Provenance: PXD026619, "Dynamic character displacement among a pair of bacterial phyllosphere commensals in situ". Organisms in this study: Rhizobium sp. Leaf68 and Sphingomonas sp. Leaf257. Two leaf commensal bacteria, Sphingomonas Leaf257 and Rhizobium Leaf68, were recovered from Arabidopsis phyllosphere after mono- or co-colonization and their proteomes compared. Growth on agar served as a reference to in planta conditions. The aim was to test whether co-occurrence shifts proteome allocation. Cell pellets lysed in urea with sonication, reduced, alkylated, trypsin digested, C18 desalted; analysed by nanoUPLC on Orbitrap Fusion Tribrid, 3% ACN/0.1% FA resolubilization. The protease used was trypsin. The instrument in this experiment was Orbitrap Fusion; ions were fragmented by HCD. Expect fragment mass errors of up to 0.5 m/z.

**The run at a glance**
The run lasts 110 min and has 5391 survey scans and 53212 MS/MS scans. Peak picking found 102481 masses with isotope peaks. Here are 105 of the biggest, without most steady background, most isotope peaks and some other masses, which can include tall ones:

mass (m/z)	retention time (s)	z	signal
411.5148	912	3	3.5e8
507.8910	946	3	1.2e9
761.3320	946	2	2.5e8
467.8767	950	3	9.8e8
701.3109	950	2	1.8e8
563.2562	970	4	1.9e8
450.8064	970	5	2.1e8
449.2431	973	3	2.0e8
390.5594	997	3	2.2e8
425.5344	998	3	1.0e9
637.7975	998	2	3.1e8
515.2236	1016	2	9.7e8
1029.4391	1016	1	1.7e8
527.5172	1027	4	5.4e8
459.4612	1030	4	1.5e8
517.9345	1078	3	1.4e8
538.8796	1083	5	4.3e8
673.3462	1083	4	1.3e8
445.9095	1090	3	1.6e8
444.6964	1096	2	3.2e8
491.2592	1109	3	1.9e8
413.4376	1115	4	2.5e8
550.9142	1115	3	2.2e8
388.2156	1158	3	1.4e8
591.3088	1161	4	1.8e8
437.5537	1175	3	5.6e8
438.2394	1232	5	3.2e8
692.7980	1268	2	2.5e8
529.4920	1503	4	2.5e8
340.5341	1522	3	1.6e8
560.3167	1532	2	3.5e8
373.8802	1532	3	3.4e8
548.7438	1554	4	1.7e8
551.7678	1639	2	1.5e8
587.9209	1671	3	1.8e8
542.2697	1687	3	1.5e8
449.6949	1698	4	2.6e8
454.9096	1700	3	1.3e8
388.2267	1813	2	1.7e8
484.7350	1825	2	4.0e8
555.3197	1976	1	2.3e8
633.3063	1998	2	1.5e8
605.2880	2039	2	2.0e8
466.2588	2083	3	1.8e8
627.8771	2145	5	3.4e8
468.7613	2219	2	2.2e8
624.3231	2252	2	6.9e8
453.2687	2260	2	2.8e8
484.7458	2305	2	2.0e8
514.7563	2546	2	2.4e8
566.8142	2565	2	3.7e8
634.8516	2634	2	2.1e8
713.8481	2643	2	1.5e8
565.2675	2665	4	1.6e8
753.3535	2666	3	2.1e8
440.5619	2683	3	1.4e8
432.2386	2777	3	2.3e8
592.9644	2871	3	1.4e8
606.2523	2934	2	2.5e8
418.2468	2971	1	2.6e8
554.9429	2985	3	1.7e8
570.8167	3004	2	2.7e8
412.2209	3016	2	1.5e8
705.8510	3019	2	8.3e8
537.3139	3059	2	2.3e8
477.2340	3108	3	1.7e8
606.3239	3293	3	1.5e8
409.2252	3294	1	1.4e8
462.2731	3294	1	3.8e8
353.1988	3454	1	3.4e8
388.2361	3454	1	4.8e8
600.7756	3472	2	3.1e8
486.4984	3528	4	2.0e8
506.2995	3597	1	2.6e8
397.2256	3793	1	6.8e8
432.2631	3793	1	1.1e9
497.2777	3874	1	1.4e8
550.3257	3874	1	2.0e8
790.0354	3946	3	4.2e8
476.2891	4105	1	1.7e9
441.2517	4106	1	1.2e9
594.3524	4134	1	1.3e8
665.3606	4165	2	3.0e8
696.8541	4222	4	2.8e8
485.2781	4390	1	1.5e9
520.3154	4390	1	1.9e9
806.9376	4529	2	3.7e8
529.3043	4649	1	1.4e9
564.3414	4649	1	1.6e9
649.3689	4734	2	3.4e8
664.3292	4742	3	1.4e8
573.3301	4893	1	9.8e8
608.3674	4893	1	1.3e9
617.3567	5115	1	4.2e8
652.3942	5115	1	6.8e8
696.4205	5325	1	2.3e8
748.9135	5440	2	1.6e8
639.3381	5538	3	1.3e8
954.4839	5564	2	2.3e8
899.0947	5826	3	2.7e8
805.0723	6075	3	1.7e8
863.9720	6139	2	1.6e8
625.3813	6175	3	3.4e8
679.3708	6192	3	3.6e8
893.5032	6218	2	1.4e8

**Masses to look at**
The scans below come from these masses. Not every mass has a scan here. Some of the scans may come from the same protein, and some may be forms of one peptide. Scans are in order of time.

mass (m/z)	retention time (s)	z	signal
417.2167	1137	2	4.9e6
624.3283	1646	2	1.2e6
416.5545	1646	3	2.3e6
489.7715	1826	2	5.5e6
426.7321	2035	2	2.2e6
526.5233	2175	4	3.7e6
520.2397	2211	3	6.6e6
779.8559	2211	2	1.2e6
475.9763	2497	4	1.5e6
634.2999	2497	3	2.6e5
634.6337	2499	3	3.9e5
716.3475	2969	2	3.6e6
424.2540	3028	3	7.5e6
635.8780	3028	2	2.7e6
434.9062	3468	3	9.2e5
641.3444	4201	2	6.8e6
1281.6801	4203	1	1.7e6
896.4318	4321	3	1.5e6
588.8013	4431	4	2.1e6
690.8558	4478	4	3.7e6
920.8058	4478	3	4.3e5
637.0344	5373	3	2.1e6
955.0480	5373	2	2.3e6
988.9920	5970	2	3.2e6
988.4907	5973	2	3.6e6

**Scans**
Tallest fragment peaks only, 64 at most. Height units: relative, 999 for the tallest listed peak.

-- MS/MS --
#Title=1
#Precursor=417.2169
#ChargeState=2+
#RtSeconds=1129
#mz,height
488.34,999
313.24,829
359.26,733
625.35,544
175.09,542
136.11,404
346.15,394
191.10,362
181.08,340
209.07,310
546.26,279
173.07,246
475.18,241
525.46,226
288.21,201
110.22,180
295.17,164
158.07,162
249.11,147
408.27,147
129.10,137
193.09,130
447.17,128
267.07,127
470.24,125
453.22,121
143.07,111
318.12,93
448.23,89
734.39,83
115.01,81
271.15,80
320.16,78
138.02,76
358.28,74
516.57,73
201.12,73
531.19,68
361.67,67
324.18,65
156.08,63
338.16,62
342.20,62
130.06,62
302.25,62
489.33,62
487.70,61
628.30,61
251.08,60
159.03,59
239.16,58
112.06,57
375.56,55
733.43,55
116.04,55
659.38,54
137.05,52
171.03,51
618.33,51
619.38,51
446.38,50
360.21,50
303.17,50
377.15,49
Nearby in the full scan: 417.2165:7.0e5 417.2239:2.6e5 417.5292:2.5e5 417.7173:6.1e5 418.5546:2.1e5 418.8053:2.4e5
Ranking:
1. [-17.0265]-QPHEAIR, probability 99%
From: NADH-quinone oxidoreductase subunit J (NS258_06765, A0A147JA00, Sphingomonas sanguinis)
Annotated peaks:
110.22: immonium H
112.06: b1
158.07: y1-NH3
175.09: y1
181.08: a2
191.10: b2-H2O
209.07: b2
271.15: y2-NH3
288.21: y2
313.24: y5 2+
318.12: a3
342.20: y3-NH3
346.15: b3
359.26: y3
360.21: y3 isotope
361.67: y6 2+
408.27: parent-H2O 2+
447.17: a4
470.24: y4-H2O
475.18: b4
488.34: y4
489.33: y4 isotope
546.26: b5
625.35: y5
659.38: b6

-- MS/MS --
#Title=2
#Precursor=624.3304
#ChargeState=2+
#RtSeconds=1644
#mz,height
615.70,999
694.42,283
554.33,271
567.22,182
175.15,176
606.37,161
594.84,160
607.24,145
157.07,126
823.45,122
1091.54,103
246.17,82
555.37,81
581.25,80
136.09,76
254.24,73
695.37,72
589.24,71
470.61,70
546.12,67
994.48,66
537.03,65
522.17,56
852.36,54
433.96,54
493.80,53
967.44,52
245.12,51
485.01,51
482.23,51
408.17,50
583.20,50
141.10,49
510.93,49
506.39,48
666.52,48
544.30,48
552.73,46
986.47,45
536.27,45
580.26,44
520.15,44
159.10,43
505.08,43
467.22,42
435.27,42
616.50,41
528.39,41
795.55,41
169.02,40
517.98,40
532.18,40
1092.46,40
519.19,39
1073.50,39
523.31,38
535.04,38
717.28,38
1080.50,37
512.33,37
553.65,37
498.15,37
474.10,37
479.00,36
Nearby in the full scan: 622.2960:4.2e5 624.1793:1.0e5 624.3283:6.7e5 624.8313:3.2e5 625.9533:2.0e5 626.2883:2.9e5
Ranking:
1. RPGGADGLVYSR, probability 99%
From: Cystathionine gamma-synthase family protein (N4G62_16595, A0ABU5LUN1, Sphingomonas sanguinis)
Annotated peaks:
136.09: immonium Y
157.07: y1-H2O
175.15: y1
245.12: y2-NH3
254.24: b2
408.17: y3-NH3
506.39: y4-H2O
536.27: b6-H2O
554.33: b6
555.37: b6 isotope
615.70: parent-H2O 2+
694.42: y6
695.37: y6 isotope
823.45: b9
986.47: b10
994.48: y10
1091.54: y11
1092.46: y11 isotope

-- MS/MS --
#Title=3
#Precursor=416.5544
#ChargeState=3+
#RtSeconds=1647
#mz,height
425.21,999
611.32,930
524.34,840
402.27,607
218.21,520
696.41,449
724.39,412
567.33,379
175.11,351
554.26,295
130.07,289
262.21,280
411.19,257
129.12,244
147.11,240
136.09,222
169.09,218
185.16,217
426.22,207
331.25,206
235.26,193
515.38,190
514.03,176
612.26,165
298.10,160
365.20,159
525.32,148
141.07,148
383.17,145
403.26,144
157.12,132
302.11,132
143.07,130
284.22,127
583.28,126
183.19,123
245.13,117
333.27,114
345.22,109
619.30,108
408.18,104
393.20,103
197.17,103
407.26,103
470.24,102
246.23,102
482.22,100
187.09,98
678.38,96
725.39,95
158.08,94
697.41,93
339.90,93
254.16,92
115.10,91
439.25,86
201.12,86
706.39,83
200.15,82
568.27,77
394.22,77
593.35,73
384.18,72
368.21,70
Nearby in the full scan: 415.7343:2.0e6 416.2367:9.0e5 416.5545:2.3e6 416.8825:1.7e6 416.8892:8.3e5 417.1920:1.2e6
The same neutral mass as scan 2, at another charge and at about the same time. The peaks in common include scan 2's b2, b6 and y1.
Ranking:
1. RPGGADGLVYSR, probability 99%
From: Cystathionine gamma-synthase family protein (N4G62_16595, A0ABU5LUN1, Sphingomonas sanguinis)
Annotated peaks:
129.12: a1
136.09: immonium Y
157.12: y1-H2O
175.11: y1
245.13: y2-NH3
254.16: b2
262.21: y2
368.21: b4
407.26: y3-H2O
408.18: y3-NH3
425.21: y3
426.22: y3 isotope
439.25: b5
524.34: y4
525.32: y4 isotope
554.26: b6
593.35: b7-H2O
611.32: b7
612.26: b7 isotope
706.39: b8-H2O
724.39: b8
725.39: b8 isotope

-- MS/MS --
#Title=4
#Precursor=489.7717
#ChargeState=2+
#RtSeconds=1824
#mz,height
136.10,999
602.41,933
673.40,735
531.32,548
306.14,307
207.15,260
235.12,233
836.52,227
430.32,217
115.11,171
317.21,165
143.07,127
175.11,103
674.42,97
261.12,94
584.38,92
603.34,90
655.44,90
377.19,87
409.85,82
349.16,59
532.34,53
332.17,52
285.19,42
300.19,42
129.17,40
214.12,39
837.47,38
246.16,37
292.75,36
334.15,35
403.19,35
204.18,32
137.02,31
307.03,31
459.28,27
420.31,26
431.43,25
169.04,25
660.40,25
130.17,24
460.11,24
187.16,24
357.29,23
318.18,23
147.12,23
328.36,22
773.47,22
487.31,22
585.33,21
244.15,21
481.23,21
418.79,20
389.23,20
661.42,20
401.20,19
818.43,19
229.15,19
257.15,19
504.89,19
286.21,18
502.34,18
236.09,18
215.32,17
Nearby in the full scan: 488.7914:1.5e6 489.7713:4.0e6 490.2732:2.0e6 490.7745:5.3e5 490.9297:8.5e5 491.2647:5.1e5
Ranking:
1. AAYAATIAAR, probability 99%
From: Uncharacterized protein (SB4_10560, A0A147IT27, Sphingomonas sanguinis)
Annotated peaks:
115.11: a2
136.10: immonium Y
143.07: b2
175.11: y1
246.16: y2
300.19: y3-NH3
306.14: b3
317.21: y3
349.16: a4
377.19: b4
409.85: y8-H2O 2+
418.79: y8 2+
430.32: y4
431.43: y4 isotope
531.32: y5
532.34: y5 isotope
584.38: y6-H2O
602.41: y6
603.34: y6 isotope
655.44: y7-H2O
673.40: y7
674.42: y7 isotope
818.43: y8-H2O
836.52: y8
837.47: y8 isotope

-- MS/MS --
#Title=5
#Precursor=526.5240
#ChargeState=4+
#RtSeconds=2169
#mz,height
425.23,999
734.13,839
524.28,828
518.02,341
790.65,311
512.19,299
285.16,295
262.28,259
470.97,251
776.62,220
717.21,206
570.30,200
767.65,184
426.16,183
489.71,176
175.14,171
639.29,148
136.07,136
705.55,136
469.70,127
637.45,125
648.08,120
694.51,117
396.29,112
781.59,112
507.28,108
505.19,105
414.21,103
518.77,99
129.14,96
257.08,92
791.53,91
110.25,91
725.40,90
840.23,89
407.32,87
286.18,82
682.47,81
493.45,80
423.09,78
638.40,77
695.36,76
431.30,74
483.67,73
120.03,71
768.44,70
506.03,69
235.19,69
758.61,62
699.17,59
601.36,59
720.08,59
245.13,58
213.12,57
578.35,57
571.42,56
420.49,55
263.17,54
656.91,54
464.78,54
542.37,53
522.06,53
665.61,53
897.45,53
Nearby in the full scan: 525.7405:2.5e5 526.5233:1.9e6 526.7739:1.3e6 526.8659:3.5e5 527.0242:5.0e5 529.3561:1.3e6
Relative to scan 3, this peptide measures about 855.43 Da heavier. Shared peaks include scan 3's y1, y2, y3 and y4.
Ranking:
1. HFEGVTGKRPGGADGLVYSR, probability 99%
From: Cystathionine gamma-synthase family protein (N4G62_16595, A0ABU5LUN1, Sphingomonas sanguinis)
Annotated peaks:
120.03: immonium F
136.07: immonium Y
175.14: y1
213.12: y3 2+
245.13: y2-NH3
257.08: a2
262.28: y2
285.16: b2
414.21: b3
425.23: y3
426.16: y3 isotope
512.19: y15 3+
524.28: y4
570.30: b5
571.42: b5 isotope
637.45: y5
648.08: b13 2+
694.51: y6
705.55: b14 2+
717.21: y14 2+
734.13: b15 2+
767.65: y15 2+
781.59: b16-H2O 2+
790.65: b16 2+
840.23: b17 2+

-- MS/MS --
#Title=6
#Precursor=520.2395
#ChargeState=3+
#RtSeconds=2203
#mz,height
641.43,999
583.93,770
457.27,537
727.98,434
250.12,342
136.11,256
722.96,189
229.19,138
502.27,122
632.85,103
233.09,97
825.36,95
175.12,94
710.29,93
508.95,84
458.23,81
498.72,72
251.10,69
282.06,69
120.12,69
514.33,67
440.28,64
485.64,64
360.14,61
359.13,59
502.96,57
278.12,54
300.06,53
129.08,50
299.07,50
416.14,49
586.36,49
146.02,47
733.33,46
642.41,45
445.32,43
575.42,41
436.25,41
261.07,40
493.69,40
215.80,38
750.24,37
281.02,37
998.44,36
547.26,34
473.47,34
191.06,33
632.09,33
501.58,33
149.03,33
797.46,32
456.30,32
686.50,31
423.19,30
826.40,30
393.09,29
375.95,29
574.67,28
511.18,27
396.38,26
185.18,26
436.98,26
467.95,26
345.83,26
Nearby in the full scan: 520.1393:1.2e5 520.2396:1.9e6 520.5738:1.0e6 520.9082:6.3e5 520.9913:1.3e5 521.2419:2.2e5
Ranking:
1. NYDYNRFEPGQR, probability 99%
From: 17 kDa surface antigen (N4G62_15525, A0ABU5LU29, Sphingomonas sanguinis)
Annotated peaks:
120.12: immonium F
136.11: immonium Y
175.12: y1
229.19: y4 2+
250.12: a2
261.07: b2-NH3
278.12: b2
360.14: y3
393.09: b3
445.32: y7 2+
457.27: y4
458.23: y4 isotope
502.27: y8 2+
583.93: y9 2+
586.36: y5
641.43: y10 2+
722.96: y11 2+
733.33: y6

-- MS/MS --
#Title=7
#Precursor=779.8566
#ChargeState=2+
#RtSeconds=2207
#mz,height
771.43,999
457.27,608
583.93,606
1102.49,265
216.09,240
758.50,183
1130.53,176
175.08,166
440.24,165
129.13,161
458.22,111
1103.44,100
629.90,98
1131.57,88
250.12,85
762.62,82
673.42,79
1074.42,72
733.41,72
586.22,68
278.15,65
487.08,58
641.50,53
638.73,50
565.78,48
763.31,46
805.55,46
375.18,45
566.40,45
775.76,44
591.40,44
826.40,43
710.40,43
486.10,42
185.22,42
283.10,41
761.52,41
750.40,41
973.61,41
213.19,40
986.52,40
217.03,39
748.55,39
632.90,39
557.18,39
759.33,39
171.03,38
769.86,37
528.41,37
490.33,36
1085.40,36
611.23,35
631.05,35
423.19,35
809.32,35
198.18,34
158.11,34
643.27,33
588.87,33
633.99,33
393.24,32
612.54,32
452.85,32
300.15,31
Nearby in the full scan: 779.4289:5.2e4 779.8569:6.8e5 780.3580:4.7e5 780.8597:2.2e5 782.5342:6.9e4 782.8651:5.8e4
The same neutral mass as scan 6, in a different charge state and at about the same time. Shared peaks include scan 6's b2, b3, y1, y4, y5, y6 and y9 2+.
Ranking:
1. NYDYNRFEPGQR, probability 99%
From: 17 kDa surface antigen (N4G62_15525, A0ABU5LU29, Sphingomonas sanguinis)
Annotated peaks:
158.11: y1-NH3
175.08: y1
250.12: a2
278.15: b2
375.18: b3-H2O
393.24: b3
440.24: y4-NH3
457.27: y4
458.22: y4 isotope
583.93: y9 2+
586.22: y5
733.41: y6
809.32: b6-NH3
826.40: b6
986.52: y8-NH3
1085.40: b8-NH3
1102.49: b8
1103.44: b8 isotope

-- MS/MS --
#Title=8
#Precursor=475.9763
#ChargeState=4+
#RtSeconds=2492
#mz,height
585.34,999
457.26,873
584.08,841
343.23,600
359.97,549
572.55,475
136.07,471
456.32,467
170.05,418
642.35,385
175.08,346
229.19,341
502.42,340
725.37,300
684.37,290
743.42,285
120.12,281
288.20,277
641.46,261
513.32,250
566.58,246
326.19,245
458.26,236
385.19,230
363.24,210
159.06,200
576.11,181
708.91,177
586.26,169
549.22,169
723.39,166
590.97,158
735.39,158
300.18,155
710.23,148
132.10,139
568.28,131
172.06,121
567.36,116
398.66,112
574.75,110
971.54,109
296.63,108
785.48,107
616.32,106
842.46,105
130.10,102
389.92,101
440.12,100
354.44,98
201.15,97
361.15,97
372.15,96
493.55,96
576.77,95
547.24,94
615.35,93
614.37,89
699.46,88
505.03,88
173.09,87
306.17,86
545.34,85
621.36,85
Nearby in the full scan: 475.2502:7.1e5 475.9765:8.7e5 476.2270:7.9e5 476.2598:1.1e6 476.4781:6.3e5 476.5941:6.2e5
Compared with scan 7, this peptide measures about 342.18 Da heavier. Recurring here: that scan's y1, y5 and y9 2+. Moved by the same mass: scan 7's b3 to 735.39 (b5 here).
Ranking:
1. WRNYDYNRFEPGQR, probability 99%
From: 17 kDa surface antigen (N4G62_15525, A0ABU5LU29, Sphingomonas sanguinis)
Annotated peaks:
120.12: immonium F
136.07: immonium Y
159.06: immonium W
172.06: b2 2+
175.08: y1
229.19: b3 2+ or y4 2+
326.19: b2-NH3
343.23: b2
457.26: y4 or b3
502.42: y8 2+
568.28: y5-H2O
572.55: y13 3+
584.08: y9 2+
586.26: y5
641.46: y10 2+
735.39: b5

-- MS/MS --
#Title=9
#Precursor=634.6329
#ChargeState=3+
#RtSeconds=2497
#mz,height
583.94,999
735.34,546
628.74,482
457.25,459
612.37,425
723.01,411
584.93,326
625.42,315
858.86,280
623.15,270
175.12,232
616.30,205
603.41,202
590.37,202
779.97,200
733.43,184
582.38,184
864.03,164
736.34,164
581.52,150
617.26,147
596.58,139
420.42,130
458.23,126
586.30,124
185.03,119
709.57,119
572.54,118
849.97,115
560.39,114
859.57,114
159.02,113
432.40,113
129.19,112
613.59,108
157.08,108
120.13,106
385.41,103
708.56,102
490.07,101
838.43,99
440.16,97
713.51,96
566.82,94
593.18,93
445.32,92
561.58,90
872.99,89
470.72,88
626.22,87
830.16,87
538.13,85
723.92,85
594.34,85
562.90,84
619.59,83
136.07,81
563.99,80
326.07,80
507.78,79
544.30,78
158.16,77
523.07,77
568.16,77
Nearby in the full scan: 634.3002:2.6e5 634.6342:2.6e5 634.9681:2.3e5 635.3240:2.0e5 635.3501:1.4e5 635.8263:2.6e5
Ranking:
1. WRNYDYNRFEPGQR isolated at M+1, probability 99%
From: 17 kDa surface antigen (N4G62_15525, A0ABU5LU29, Sphingomonas sanguinis)
Annotated peaks:
120.13: immonium F
136.07: immonium Y
157.08: y1-H2O
175.12: y1
445.32: y7 2+
457.25: y4 or b3
568.16: y5-H2O
583.94: y9 2+
586.30: y5
723.01: y11 2+ or b10 2+
733.43: y6
735.34: b5
736.34: b5 isotope
779.97: y12 2+
864.03: b13 2+

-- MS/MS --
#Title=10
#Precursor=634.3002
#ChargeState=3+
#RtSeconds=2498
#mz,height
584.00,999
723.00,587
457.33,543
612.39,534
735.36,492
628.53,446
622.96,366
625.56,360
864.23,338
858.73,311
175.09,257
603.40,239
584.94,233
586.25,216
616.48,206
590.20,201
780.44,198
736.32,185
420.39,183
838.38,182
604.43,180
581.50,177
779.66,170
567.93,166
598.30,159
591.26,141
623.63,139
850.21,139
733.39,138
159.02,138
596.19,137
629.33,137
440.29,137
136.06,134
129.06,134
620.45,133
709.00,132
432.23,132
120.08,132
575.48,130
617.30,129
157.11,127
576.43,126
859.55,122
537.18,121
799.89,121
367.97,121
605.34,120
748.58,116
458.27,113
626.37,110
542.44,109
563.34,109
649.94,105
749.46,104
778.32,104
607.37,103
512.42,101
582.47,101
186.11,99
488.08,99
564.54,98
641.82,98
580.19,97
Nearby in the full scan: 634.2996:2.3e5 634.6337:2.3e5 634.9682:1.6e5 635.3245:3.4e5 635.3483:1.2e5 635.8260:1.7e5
The same neutral mass as scan 8, in a different charge state and at about the same time. Recurring here: that scan's b5, y1, y5 and y9 2+.
Ranking:
1. WRNYDYNRFEPGQR, probability 99%
From: 17 kDa surface antigen (N4G62_15525, A0ABU5LU29, Sphingomonas sanguinis)
Annotated peaks:
120.08: immonium F
136.06: immonium Y
157.11: y1-H2O
159.02: immonium W
175.09: y1
440.29: y4-NH3 or b3-NH3
457.33: y4
458.27: y4 isotope
584.00: y9 2+
586.25: y5
620.45: b4
628.53: parent-H2O 3+
723.00: y11 2+ or b10 2+
733.39: y6
735.36: b5
736.32: b5 isotope
799.89: b12 2+
864.23: b13 2+

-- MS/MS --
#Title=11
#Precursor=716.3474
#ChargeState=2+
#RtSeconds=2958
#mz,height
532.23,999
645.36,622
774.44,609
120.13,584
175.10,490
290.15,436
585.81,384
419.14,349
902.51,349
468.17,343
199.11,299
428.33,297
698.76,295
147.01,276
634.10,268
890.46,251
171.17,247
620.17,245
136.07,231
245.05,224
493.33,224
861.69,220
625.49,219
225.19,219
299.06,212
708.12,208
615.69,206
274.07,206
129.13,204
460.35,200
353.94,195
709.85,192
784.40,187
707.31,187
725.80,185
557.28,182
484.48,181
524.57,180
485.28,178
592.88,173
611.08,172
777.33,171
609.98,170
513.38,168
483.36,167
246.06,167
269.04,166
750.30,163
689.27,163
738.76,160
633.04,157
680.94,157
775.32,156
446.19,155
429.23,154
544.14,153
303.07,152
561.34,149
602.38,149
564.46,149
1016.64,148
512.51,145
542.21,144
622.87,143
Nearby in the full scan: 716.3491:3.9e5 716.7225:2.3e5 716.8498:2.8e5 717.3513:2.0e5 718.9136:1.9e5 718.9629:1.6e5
Ranking:
1. FNGPNQEILEDR, probability 99%
From: Cystathionine gamma-synthase family protein (N4G62_16595, A0ABU5LUN1, Sphingomonas sanguinis)
Annotated peaks:
175.10: y1
245.05: b2-NH3
290.15: y2
419.14: y3
532.23: y4
557.28: y9 2+
585.81: y10 2+
645.36: y5
707.31: parent-H2O 2+
774.44: y6
775.32: y6 isotope
902.51: y7
1016.64: y8

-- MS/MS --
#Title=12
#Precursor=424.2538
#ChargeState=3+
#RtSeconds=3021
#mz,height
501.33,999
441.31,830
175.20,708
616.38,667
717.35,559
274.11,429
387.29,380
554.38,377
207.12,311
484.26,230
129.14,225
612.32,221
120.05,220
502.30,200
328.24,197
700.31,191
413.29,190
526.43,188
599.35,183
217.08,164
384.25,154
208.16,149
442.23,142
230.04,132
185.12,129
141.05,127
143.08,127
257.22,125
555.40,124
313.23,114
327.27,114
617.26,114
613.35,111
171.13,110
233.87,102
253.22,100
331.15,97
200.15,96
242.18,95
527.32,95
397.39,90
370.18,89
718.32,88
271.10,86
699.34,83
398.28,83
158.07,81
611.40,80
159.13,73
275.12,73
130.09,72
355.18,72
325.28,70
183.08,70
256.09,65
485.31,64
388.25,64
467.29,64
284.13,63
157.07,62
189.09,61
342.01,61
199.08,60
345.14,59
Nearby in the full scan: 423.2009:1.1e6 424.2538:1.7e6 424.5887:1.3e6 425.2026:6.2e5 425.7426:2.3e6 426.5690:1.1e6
Ranking:
1. KAALGITDNLVR, probability 99%
From: Cystathionine gamma-synthase family protein (N4G62_16595, A0ABU5LUN1, Sphingomonas sanguinis)
Annotated peaks:
157.07: y1-H2O
158.07: y1-NH3
175.20: y1
183.08: b2-NH3
200.15: b2
253.22: b3-H2O
257.22: y2-NH3
271.10: b3
274.11: y2
328.24: b7 2+
384.25: b4
387.29: y3
388.25: y3 isotope
413.29: a5
441.31: b5
442.23: b5 isotope
484.26: y4-NH3
485.31: y4-NH3 isotope
501.33: y4
502.30: y4 isotope
554.38: b6
555.40: b6 isotope
599.35: y5-NH3
616.38: y5
617.26: y5 isotope
717.35: y6
718.32: y6 isotope

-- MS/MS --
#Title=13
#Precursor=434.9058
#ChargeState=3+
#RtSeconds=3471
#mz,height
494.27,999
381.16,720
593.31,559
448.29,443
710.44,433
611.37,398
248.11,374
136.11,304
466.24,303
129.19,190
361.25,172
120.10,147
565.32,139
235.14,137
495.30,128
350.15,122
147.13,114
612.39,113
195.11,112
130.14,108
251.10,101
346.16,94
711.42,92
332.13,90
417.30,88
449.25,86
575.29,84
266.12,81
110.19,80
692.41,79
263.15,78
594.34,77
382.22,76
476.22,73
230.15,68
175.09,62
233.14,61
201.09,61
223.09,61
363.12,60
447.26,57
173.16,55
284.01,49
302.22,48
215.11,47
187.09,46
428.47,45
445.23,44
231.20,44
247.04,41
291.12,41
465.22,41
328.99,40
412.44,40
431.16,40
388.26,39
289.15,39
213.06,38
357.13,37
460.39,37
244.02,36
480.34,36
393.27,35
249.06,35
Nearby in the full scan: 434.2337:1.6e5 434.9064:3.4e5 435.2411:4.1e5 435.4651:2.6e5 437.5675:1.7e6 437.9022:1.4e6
Ranking:
1. HGADLVVYSLTK, probability 99%
From: Cystathionine gamma-synthase family protein (N4G62_16595, A0ABU5LUN1, Sphingomonas sanguinis)
Annotated peaks:
129.19: y1-H2O
136.11: immonium Y
147.13: y1
195.11: b2
230.15: y2-H2O
248.11: y2
266.12: b3
361.25: y3
363.12: b4-H2O
381.16: b4
382.22: b4 isotope
448.29: y4
449.25: y4 isotope
466.24: a5
476.22: b5-H2O
494.27: b5
495.30: b5 isotope
575.29: b6-H2O
593.31: b6
611.37: y5
612.39: y5 isotope
692.41: b7
710.44: y6
711.42: y6 isotope

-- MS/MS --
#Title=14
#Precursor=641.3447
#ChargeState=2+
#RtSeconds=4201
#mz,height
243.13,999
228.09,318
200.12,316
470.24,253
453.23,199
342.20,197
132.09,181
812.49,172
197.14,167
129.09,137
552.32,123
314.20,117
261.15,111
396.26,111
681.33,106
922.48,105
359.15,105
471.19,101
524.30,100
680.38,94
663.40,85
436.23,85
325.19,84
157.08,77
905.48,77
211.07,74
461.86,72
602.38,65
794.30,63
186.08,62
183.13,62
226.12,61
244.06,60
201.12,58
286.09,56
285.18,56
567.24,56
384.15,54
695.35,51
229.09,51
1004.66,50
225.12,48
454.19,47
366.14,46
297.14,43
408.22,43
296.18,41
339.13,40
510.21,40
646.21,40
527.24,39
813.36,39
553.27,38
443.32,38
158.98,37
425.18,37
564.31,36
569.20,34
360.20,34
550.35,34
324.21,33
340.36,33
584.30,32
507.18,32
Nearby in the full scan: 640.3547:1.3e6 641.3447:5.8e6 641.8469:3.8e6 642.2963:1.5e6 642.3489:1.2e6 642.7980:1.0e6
Ranking:
1. NINQPIGQGVEL, probability 99%
From: NADH-quinone oxidoreductase subunit J (NS258_06765, A0A147JA00, Sphingomonas sanguinis)
Annotated peaks:
132.09: y1
200.12: a2
211.07: b2-NH3
228.09: b2
243.13: y2-H2O
261.15: y2
314.20: a3
324.21: b3-H2O
325.19: b3-NH3
342.20: b3
360.20: y3
453.23: b4-NH3
454.19: b4-NH3 isotope
470.24: b4
471.19: b4 isotope
527.24: y5-H2O
550.35: b5-NH3
567.24: b5
584.30: y6-H2O
602.38: y6
663.40: b6-NH3
680.38: b6
812.49: y8
813.36: y8 isotope
905.48: b9-NH3
922.48: b9

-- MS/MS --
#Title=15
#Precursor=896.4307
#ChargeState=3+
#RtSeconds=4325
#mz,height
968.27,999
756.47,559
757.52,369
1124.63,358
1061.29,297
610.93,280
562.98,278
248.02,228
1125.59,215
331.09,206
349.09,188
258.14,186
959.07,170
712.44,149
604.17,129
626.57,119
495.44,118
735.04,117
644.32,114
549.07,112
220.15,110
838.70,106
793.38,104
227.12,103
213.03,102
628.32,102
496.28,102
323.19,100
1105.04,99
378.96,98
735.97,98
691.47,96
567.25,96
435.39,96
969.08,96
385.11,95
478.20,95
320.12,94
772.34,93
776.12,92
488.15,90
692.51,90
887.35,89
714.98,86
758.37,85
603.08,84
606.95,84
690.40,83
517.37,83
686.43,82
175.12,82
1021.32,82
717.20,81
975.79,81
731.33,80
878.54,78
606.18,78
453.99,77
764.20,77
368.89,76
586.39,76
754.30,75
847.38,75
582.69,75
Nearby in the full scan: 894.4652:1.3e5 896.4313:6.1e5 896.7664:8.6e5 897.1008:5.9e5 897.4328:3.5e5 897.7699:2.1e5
Ranking: unidentified

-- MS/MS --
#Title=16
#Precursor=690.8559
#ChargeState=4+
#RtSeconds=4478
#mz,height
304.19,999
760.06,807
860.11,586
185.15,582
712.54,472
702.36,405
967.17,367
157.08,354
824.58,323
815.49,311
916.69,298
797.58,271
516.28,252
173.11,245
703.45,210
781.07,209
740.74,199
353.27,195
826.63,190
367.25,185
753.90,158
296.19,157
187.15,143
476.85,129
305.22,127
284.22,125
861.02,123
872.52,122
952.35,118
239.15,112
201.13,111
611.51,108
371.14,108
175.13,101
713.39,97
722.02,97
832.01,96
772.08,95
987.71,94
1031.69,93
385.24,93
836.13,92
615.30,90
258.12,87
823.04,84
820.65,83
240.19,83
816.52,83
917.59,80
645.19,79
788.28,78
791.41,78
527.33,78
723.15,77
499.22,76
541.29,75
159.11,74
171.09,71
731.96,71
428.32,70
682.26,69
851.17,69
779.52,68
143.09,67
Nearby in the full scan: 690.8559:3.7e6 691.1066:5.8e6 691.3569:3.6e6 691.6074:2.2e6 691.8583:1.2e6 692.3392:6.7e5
Ranking:
1. LAVSLGGTETLASHPAAMTHLSVPDER, probability 99%
From: Cystathionine gamma-synthase family protein (N4G62_16595, A0ABU5LUN1, Sphingomonas sanguinis)
Annotated peaks:
157.08: a2 or y1-H2O
175.13: y1
185.15: b2
284.22: b3
304.19: y2
353.27: b4-H2O
371.14: b4
476.85: y8 2+
499.22: y4-NH3
516.28: y4
527.33: y9 2+
541.29: b6
611.51: y17 3+
615.30: y5
645.19: y18 3+
702.36: y6
703.45: y6 isotope
712.54: y13 2+
722.02: y20 3+
740.74: y21 3+
760.06: y22 3+
772.08: y14-H2O 2+
781.07: y14 2+
797.58: y23 3+ or y7-H2O
815.49: y7
816.52: y7 isotope
824.58: y15 2+
826.63: y24 3+
851.17: y16-H2O 2+
860.11: y16 2+
916.69: y17 2+
967.17: y18 2+
1031.69: y19 2+

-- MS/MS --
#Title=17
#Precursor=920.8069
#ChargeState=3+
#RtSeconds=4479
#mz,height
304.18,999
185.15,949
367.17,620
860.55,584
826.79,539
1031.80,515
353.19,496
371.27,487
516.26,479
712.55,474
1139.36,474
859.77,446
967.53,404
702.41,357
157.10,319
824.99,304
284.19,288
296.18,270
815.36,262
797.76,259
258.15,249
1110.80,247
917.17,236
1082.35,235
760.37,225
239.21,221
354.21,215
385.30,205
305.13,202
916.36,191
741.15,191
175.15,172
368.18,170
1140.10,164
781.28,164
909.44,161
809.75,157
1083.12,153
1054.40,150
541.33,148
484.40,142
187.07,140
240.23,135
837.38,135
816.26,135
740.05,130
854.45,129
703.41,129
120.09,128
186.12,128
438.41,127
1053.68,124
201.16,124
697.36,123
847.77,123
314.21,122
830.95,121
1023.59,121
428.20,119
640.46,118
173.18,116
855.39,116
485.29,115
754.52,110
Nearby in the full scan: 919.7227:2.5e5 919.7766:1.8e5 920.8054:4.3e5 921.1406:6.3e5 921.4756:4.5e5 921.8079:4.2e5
Same neutral mass as scan 16, at another charge and at about the same time. The peaks in common include that scan's y2, y4, y6, y7, y13 2+, y17 2+, y19 2+ and y24 3+.
Ranking:
1. LAVSLGGTETLASHPAAMTHLSVPDER, probability 99%
From: Cystathionine gamma-synthase family protein (N4G62_16595, A0ABU5LUN1, Sphingomonas sanguinis)
Annotated peaks:
157.10: y1-H2O or a2
175.15: y1
185.15: b2
284.19: b3
304.18: y2
353.19: b4-H2O
371.27: b4
484.40: b5
516.26: y4
541.33: b6
702.41: y6
703.41: y6 isotope
712.55: y13 2+
797.76: y23 3+
815.36: y7
816.26: y7 isotope
826.79: y24 3+
854.45: b18 2+
859.77: y25 3+ or y16 2+
916.36: y17 2+
1031.80: y19 2+
1053.68: y9
1082.35: y20 2+
1110.80: y21 2+
1139.36: y22 2+

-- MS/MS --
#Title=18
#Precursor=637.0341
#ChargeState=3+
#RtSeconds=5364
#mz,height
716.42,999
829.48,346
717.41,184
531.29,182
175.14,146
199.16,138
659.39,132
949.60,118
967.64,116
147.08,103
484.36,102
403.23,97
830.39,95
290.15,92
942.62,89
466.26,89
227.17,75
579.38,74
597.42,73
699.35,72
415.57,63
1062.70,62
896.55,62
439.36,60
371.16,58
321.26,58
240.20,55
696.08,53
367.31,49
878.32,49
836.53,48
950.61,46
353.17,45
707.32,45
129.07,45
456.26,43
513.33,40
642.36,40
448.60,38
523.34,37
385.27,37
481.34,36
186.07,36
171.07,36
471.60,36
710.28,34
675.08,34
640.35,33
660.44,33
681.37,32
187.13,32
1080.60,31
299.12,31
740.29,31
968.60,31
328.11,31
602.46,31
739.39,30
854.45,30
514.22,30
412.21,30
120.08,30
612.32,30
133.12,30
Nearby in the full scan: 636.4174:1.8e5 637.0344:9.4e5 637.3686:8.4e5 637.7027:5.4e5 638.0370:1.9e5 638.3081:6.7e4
Ranking:
1. LLGTVIGAGGGALLGQQIDR, probability 99%
From: 17 kDa surface antigen (N4G62_15525, A0ABU5LU29, Sphingomonas sanguinis)
Annotated peaks:
175.14: y1
199.16: a2
227.17: b2
290.15: y2
367.31: b4-H2O
403.23: y3
466.26: b5-H2O
484.36: b5
513.33: y4-H2O
531.29: y4
579.38: b6-H2O
642.36: y5-NH3
659.39: y5
660.44: y5 isotope
699.35: y6-NH3
716.42: y6
717.41: y6 isotope
829.48: y7
830.39: y7 isotope
896.55: b11
942.62: y8
949.60: b12-H2O
950.61: b12-H2O isotope
967.64: b12
968.60: b12 isotope
1080.60: b13

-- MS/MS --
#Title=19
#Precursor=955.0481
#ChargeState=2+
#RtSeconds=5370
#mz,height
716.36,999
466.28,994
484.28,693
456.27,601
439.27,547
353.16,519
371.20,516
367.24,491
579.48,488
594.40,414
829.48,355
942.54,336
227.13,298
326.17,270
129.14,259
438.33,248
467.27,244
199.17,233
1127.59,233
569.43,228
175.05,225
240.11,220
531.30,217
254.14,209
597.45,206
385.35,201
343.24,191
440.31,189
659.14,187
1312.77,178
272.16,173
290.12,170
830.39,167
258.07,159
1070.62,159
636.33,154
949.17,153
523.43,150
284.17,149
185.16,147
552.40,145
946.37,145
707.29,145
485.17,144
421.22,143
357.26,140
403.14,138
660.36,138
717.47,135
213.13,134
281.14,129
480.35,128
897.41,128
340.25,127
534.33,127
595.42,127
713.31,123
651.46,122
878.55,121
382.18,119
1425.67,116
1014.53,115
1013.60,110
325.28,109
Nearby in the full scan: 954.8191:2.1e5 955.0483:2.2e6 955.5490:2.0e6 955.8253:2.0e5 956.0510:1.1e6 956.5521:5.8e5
The same neutral mass as scan 18, at another charge and at about the same time. Shared peaks include scan 18's b5, y1, y2, y3, y4, y6, y7 and y8.
Ranking:
1. LLGTVIGAGGGALLGQQIDR, probability 99%
From: 17 kDa surface antigen (N4G62_15525, A0ABU5LU29, Sphingomonas sanguinis)
Annotated peaks:
175.05: y1
199.17: a2
227.13: b2
272.16: y2-H2O
284.17: b3
290.12: y2
357.26: a4
367.24: b4-H2O
385.35: b4
403.14: y3
456.27: a5
466.28: b5-H2O
467.27: b5-H2O isotope
484.28: b5
485.17: b5 isotope
531.30: y4
569.43: a6
579.48: b6-H2O
597.45: b6
636.33: b7-H2O
713.31: y15 2+
716.36: y6
717.47: y6 isotope
829.48: y7
830.39: y7 isotope
878.55: b11-H2O
942.54: y8
1013.60: y9
1070.62: y10
1127.59: y11
1312.77: y14
1425.67: y15

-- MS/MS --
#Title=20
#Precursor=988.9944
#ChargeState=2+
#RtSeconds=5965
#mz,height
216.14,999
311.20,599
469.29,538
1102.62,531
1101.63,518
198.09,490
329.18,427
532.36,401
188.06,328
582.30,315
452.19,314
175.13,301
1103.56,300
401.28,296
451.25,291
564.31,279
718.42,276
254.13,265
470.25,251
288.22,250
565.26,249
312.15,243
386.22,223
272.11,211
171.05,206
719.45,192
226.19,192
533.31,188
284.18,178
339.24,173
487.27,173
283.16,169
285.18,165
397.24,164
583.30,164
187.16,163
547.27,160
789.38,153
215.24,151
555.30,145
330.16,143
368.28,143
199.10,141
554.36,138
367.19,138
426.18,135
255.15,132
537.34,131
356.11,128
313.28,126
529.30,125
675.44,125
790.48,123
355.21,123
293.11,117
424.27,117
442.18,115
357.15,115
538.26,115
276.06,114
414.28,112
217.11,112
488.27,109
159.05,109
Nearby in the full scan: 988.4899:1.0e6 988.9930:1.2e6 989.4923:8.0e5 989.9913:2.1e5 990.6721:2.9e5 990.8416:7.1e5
Ranking:
1. NTIGTIC[+57.0215]DPNTAWMLLR isolated at M+1, probability 99%
From: Cystathionine gamma-synthase family protein (N4G62_16595, A0ABU5LUN1, Sphingomonas sanguinis)
Annotated peaks:
159.05: immonium W
175.13: y1
188.06: a2
198.09: b2-H2O
216.14: b2
288.22: y2
311.20: b3-H2O
329.18: b3
368.28: b4-H2O
386.22: b4
401.28: y3
469.29: b5-H2O
487.27: b5
532.36: y4
533.31: y4 isotope
582.30: b6-H2O
718.42: y5
789.38: y6
1101.63: y9

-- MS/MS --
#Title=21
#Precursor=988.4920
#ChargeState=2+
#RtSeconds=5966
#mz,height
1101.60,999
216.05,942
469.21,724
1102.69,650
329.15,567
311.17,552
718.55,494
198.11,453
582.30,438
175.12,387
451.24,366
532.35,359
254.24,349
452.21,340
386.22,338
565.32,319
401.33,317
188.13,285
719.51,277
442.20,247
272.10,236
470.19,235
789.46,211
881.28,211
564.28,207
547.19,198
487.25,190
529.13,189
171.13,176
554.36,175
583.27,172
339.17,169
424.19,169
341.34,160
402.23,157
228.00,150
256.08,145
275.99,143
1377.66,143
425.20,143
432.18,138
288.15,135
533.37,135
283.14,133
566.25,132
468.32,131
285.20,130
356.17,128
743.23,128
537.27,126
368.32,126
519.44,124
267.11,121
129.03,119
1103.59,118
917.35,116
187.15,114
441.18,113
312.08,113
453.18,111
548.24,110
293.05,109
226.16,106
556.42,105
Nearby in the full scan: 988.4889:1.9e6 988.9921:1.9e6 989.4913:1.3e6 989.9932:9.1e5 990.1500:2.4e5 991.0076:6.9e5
Ranking:
1. NTIGTIC[+57.0215]DPNTAWMLLR, probability 99%
From: Cystathionine gamma-synthase family protein (N4G62_16595, A0ABU5LUN1, Sphingomonas sanguinis)
Annotated peaks:
175.12: y1
188.13: a2
198.11: b2-H2O
216.05: b2
288.15: y2
311.17: b3-H2O
329.15: b3
368.32: b4-H2O
386.22: b4
401.33: y3
469.21: b5-H2O
487.25: b5
532.35: y4
533.37: y4 isotope
582.30: b6-H2O
718.55: y5
719.51: y5 isotope
789.46: y6
1101.60: y9
1102.69: y9 isotope

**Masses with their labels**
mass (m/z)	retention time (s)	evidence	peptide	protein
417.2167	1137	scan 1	[-17.0265]-QPHEAIR	NADH-quinone oxidoreductase subunit J (A0A147JA00)
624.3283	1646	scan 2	RPGGADGLVYSR	Cystathionine gamma-synthase family protein (A0ABU5LUN1)
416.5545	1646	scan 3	RPGGADGLVYSR	Cystathionine gamma-synthase family protein (A0ABU5LUN1)
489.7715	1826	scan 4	AAYAATIAAR	Uncharacterized protein (A0A147IT27)
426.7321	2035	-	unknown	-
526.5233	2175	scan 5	HFEGVTGKRPGGADGLVYSR	Cystathionine gamma-synthase family protein (A0ABU5LUN1)
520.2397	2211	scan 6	NYDYNRFEPGQR	17 kDa surface antigen (A0ABU5LU29)
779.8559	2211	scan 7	NYDYNRFEPGQR	17 kDa surface antigen (A0ABU5LU29)
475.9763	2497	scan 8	WRNYDYNRFEPGQR	17 kDa surface antigen (A0ABU5LU29)
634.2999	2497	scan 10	WRNYDYNRFEPGQR	17 kDa surface antigen (A0ABU5LU29)
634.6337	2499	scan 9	WRNYDYNRFEPGQR isolated at M+1	17 kDa surface antigen (A0ABU5LU29)
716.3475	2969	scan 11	FNGPNQEILEDR	Cystathionine gamma-synthase family protein (A0ABU5LUN1)
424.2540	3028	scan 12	KAALGITDNLVR	Cystathionine gamma-synthase family protein (A0ABU5LUN1)
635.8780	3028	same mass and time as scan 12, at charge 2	KAALGITDNLVR	Cystathionine gamma-synthase family protein (A0ABU5LUN1)
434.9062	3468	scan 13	HGADLVVYSLTK	Cystathionine gamma-synthase family protein (A0ABU5LUN1)
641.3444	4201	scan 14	NINQPIGQGVEL	NADH-quinone oxidoreductase subunit J (A0A147JA00)
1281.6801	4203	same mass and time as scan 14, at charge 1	NINQPIGQGVEL	NADH-quinone oxidoreductase subunit J (A0A147JA00)
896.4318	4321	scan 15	unknown	-
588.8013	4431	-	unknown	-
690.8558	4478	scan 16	LAVSLGGTETLASHPAAMTHLSVPDER	Cystathionine gamma-synthase family protein (A0ABU5LUN1)
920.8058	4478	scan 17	LAVSLGGTETLASHPAAMTHLSVPDER	Cystathionine gamma-synthase family protein (A0ABU5LUN1)
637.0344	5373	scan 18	LLGTVIGAGGGALLGQQIDR	17 kDa surface antigen (A0ABU5LU29)
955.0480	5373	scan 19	LLGTVIGAGGGALLGQQIDR	17 kDa surface antigen (A0ABU5LU29)
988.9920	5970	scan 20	NTIGTIC[+57.0215]DPNTAWMLLR isolated at M+1	Cystathionine gamma-synthase family protein (A0ABU5LUN1)
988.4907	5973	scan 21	NTIGTIC[+57.0215]DPNTAWMLLR	Cystathionine gamma-synthase family protein (A0ABU5LUN1)

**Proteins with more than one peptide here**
- Scans 1 and 14: 2 peptides of NADH-quinone oxidoreductase subunit J (NS258_06765, A0A147JA00, Sphingomonas sanguinis). These scans cover residues 185-203 of its 203 residues.
- Scans 2, 3, 5, 11, 12, 13, 16, 17, 20 and 21: 7 peptides of Cystathionine gamma-synthase family protein (N4G62_16595, A0ABU5LUN1, Sphingomonas sanguinis). These scans cover residues 73-104, 243-254, 282-298 and 383-421 of its 443 residues.
- Scans 6, 7, 8, 9, 10, 18 and 19: 3 peptides of 17 kDa surface antigen (N4G62_15525, A0ABU5LU29, Sphingomonas sanguinis). These scans cover residues 84-97 and 162-181 of its 187 residues.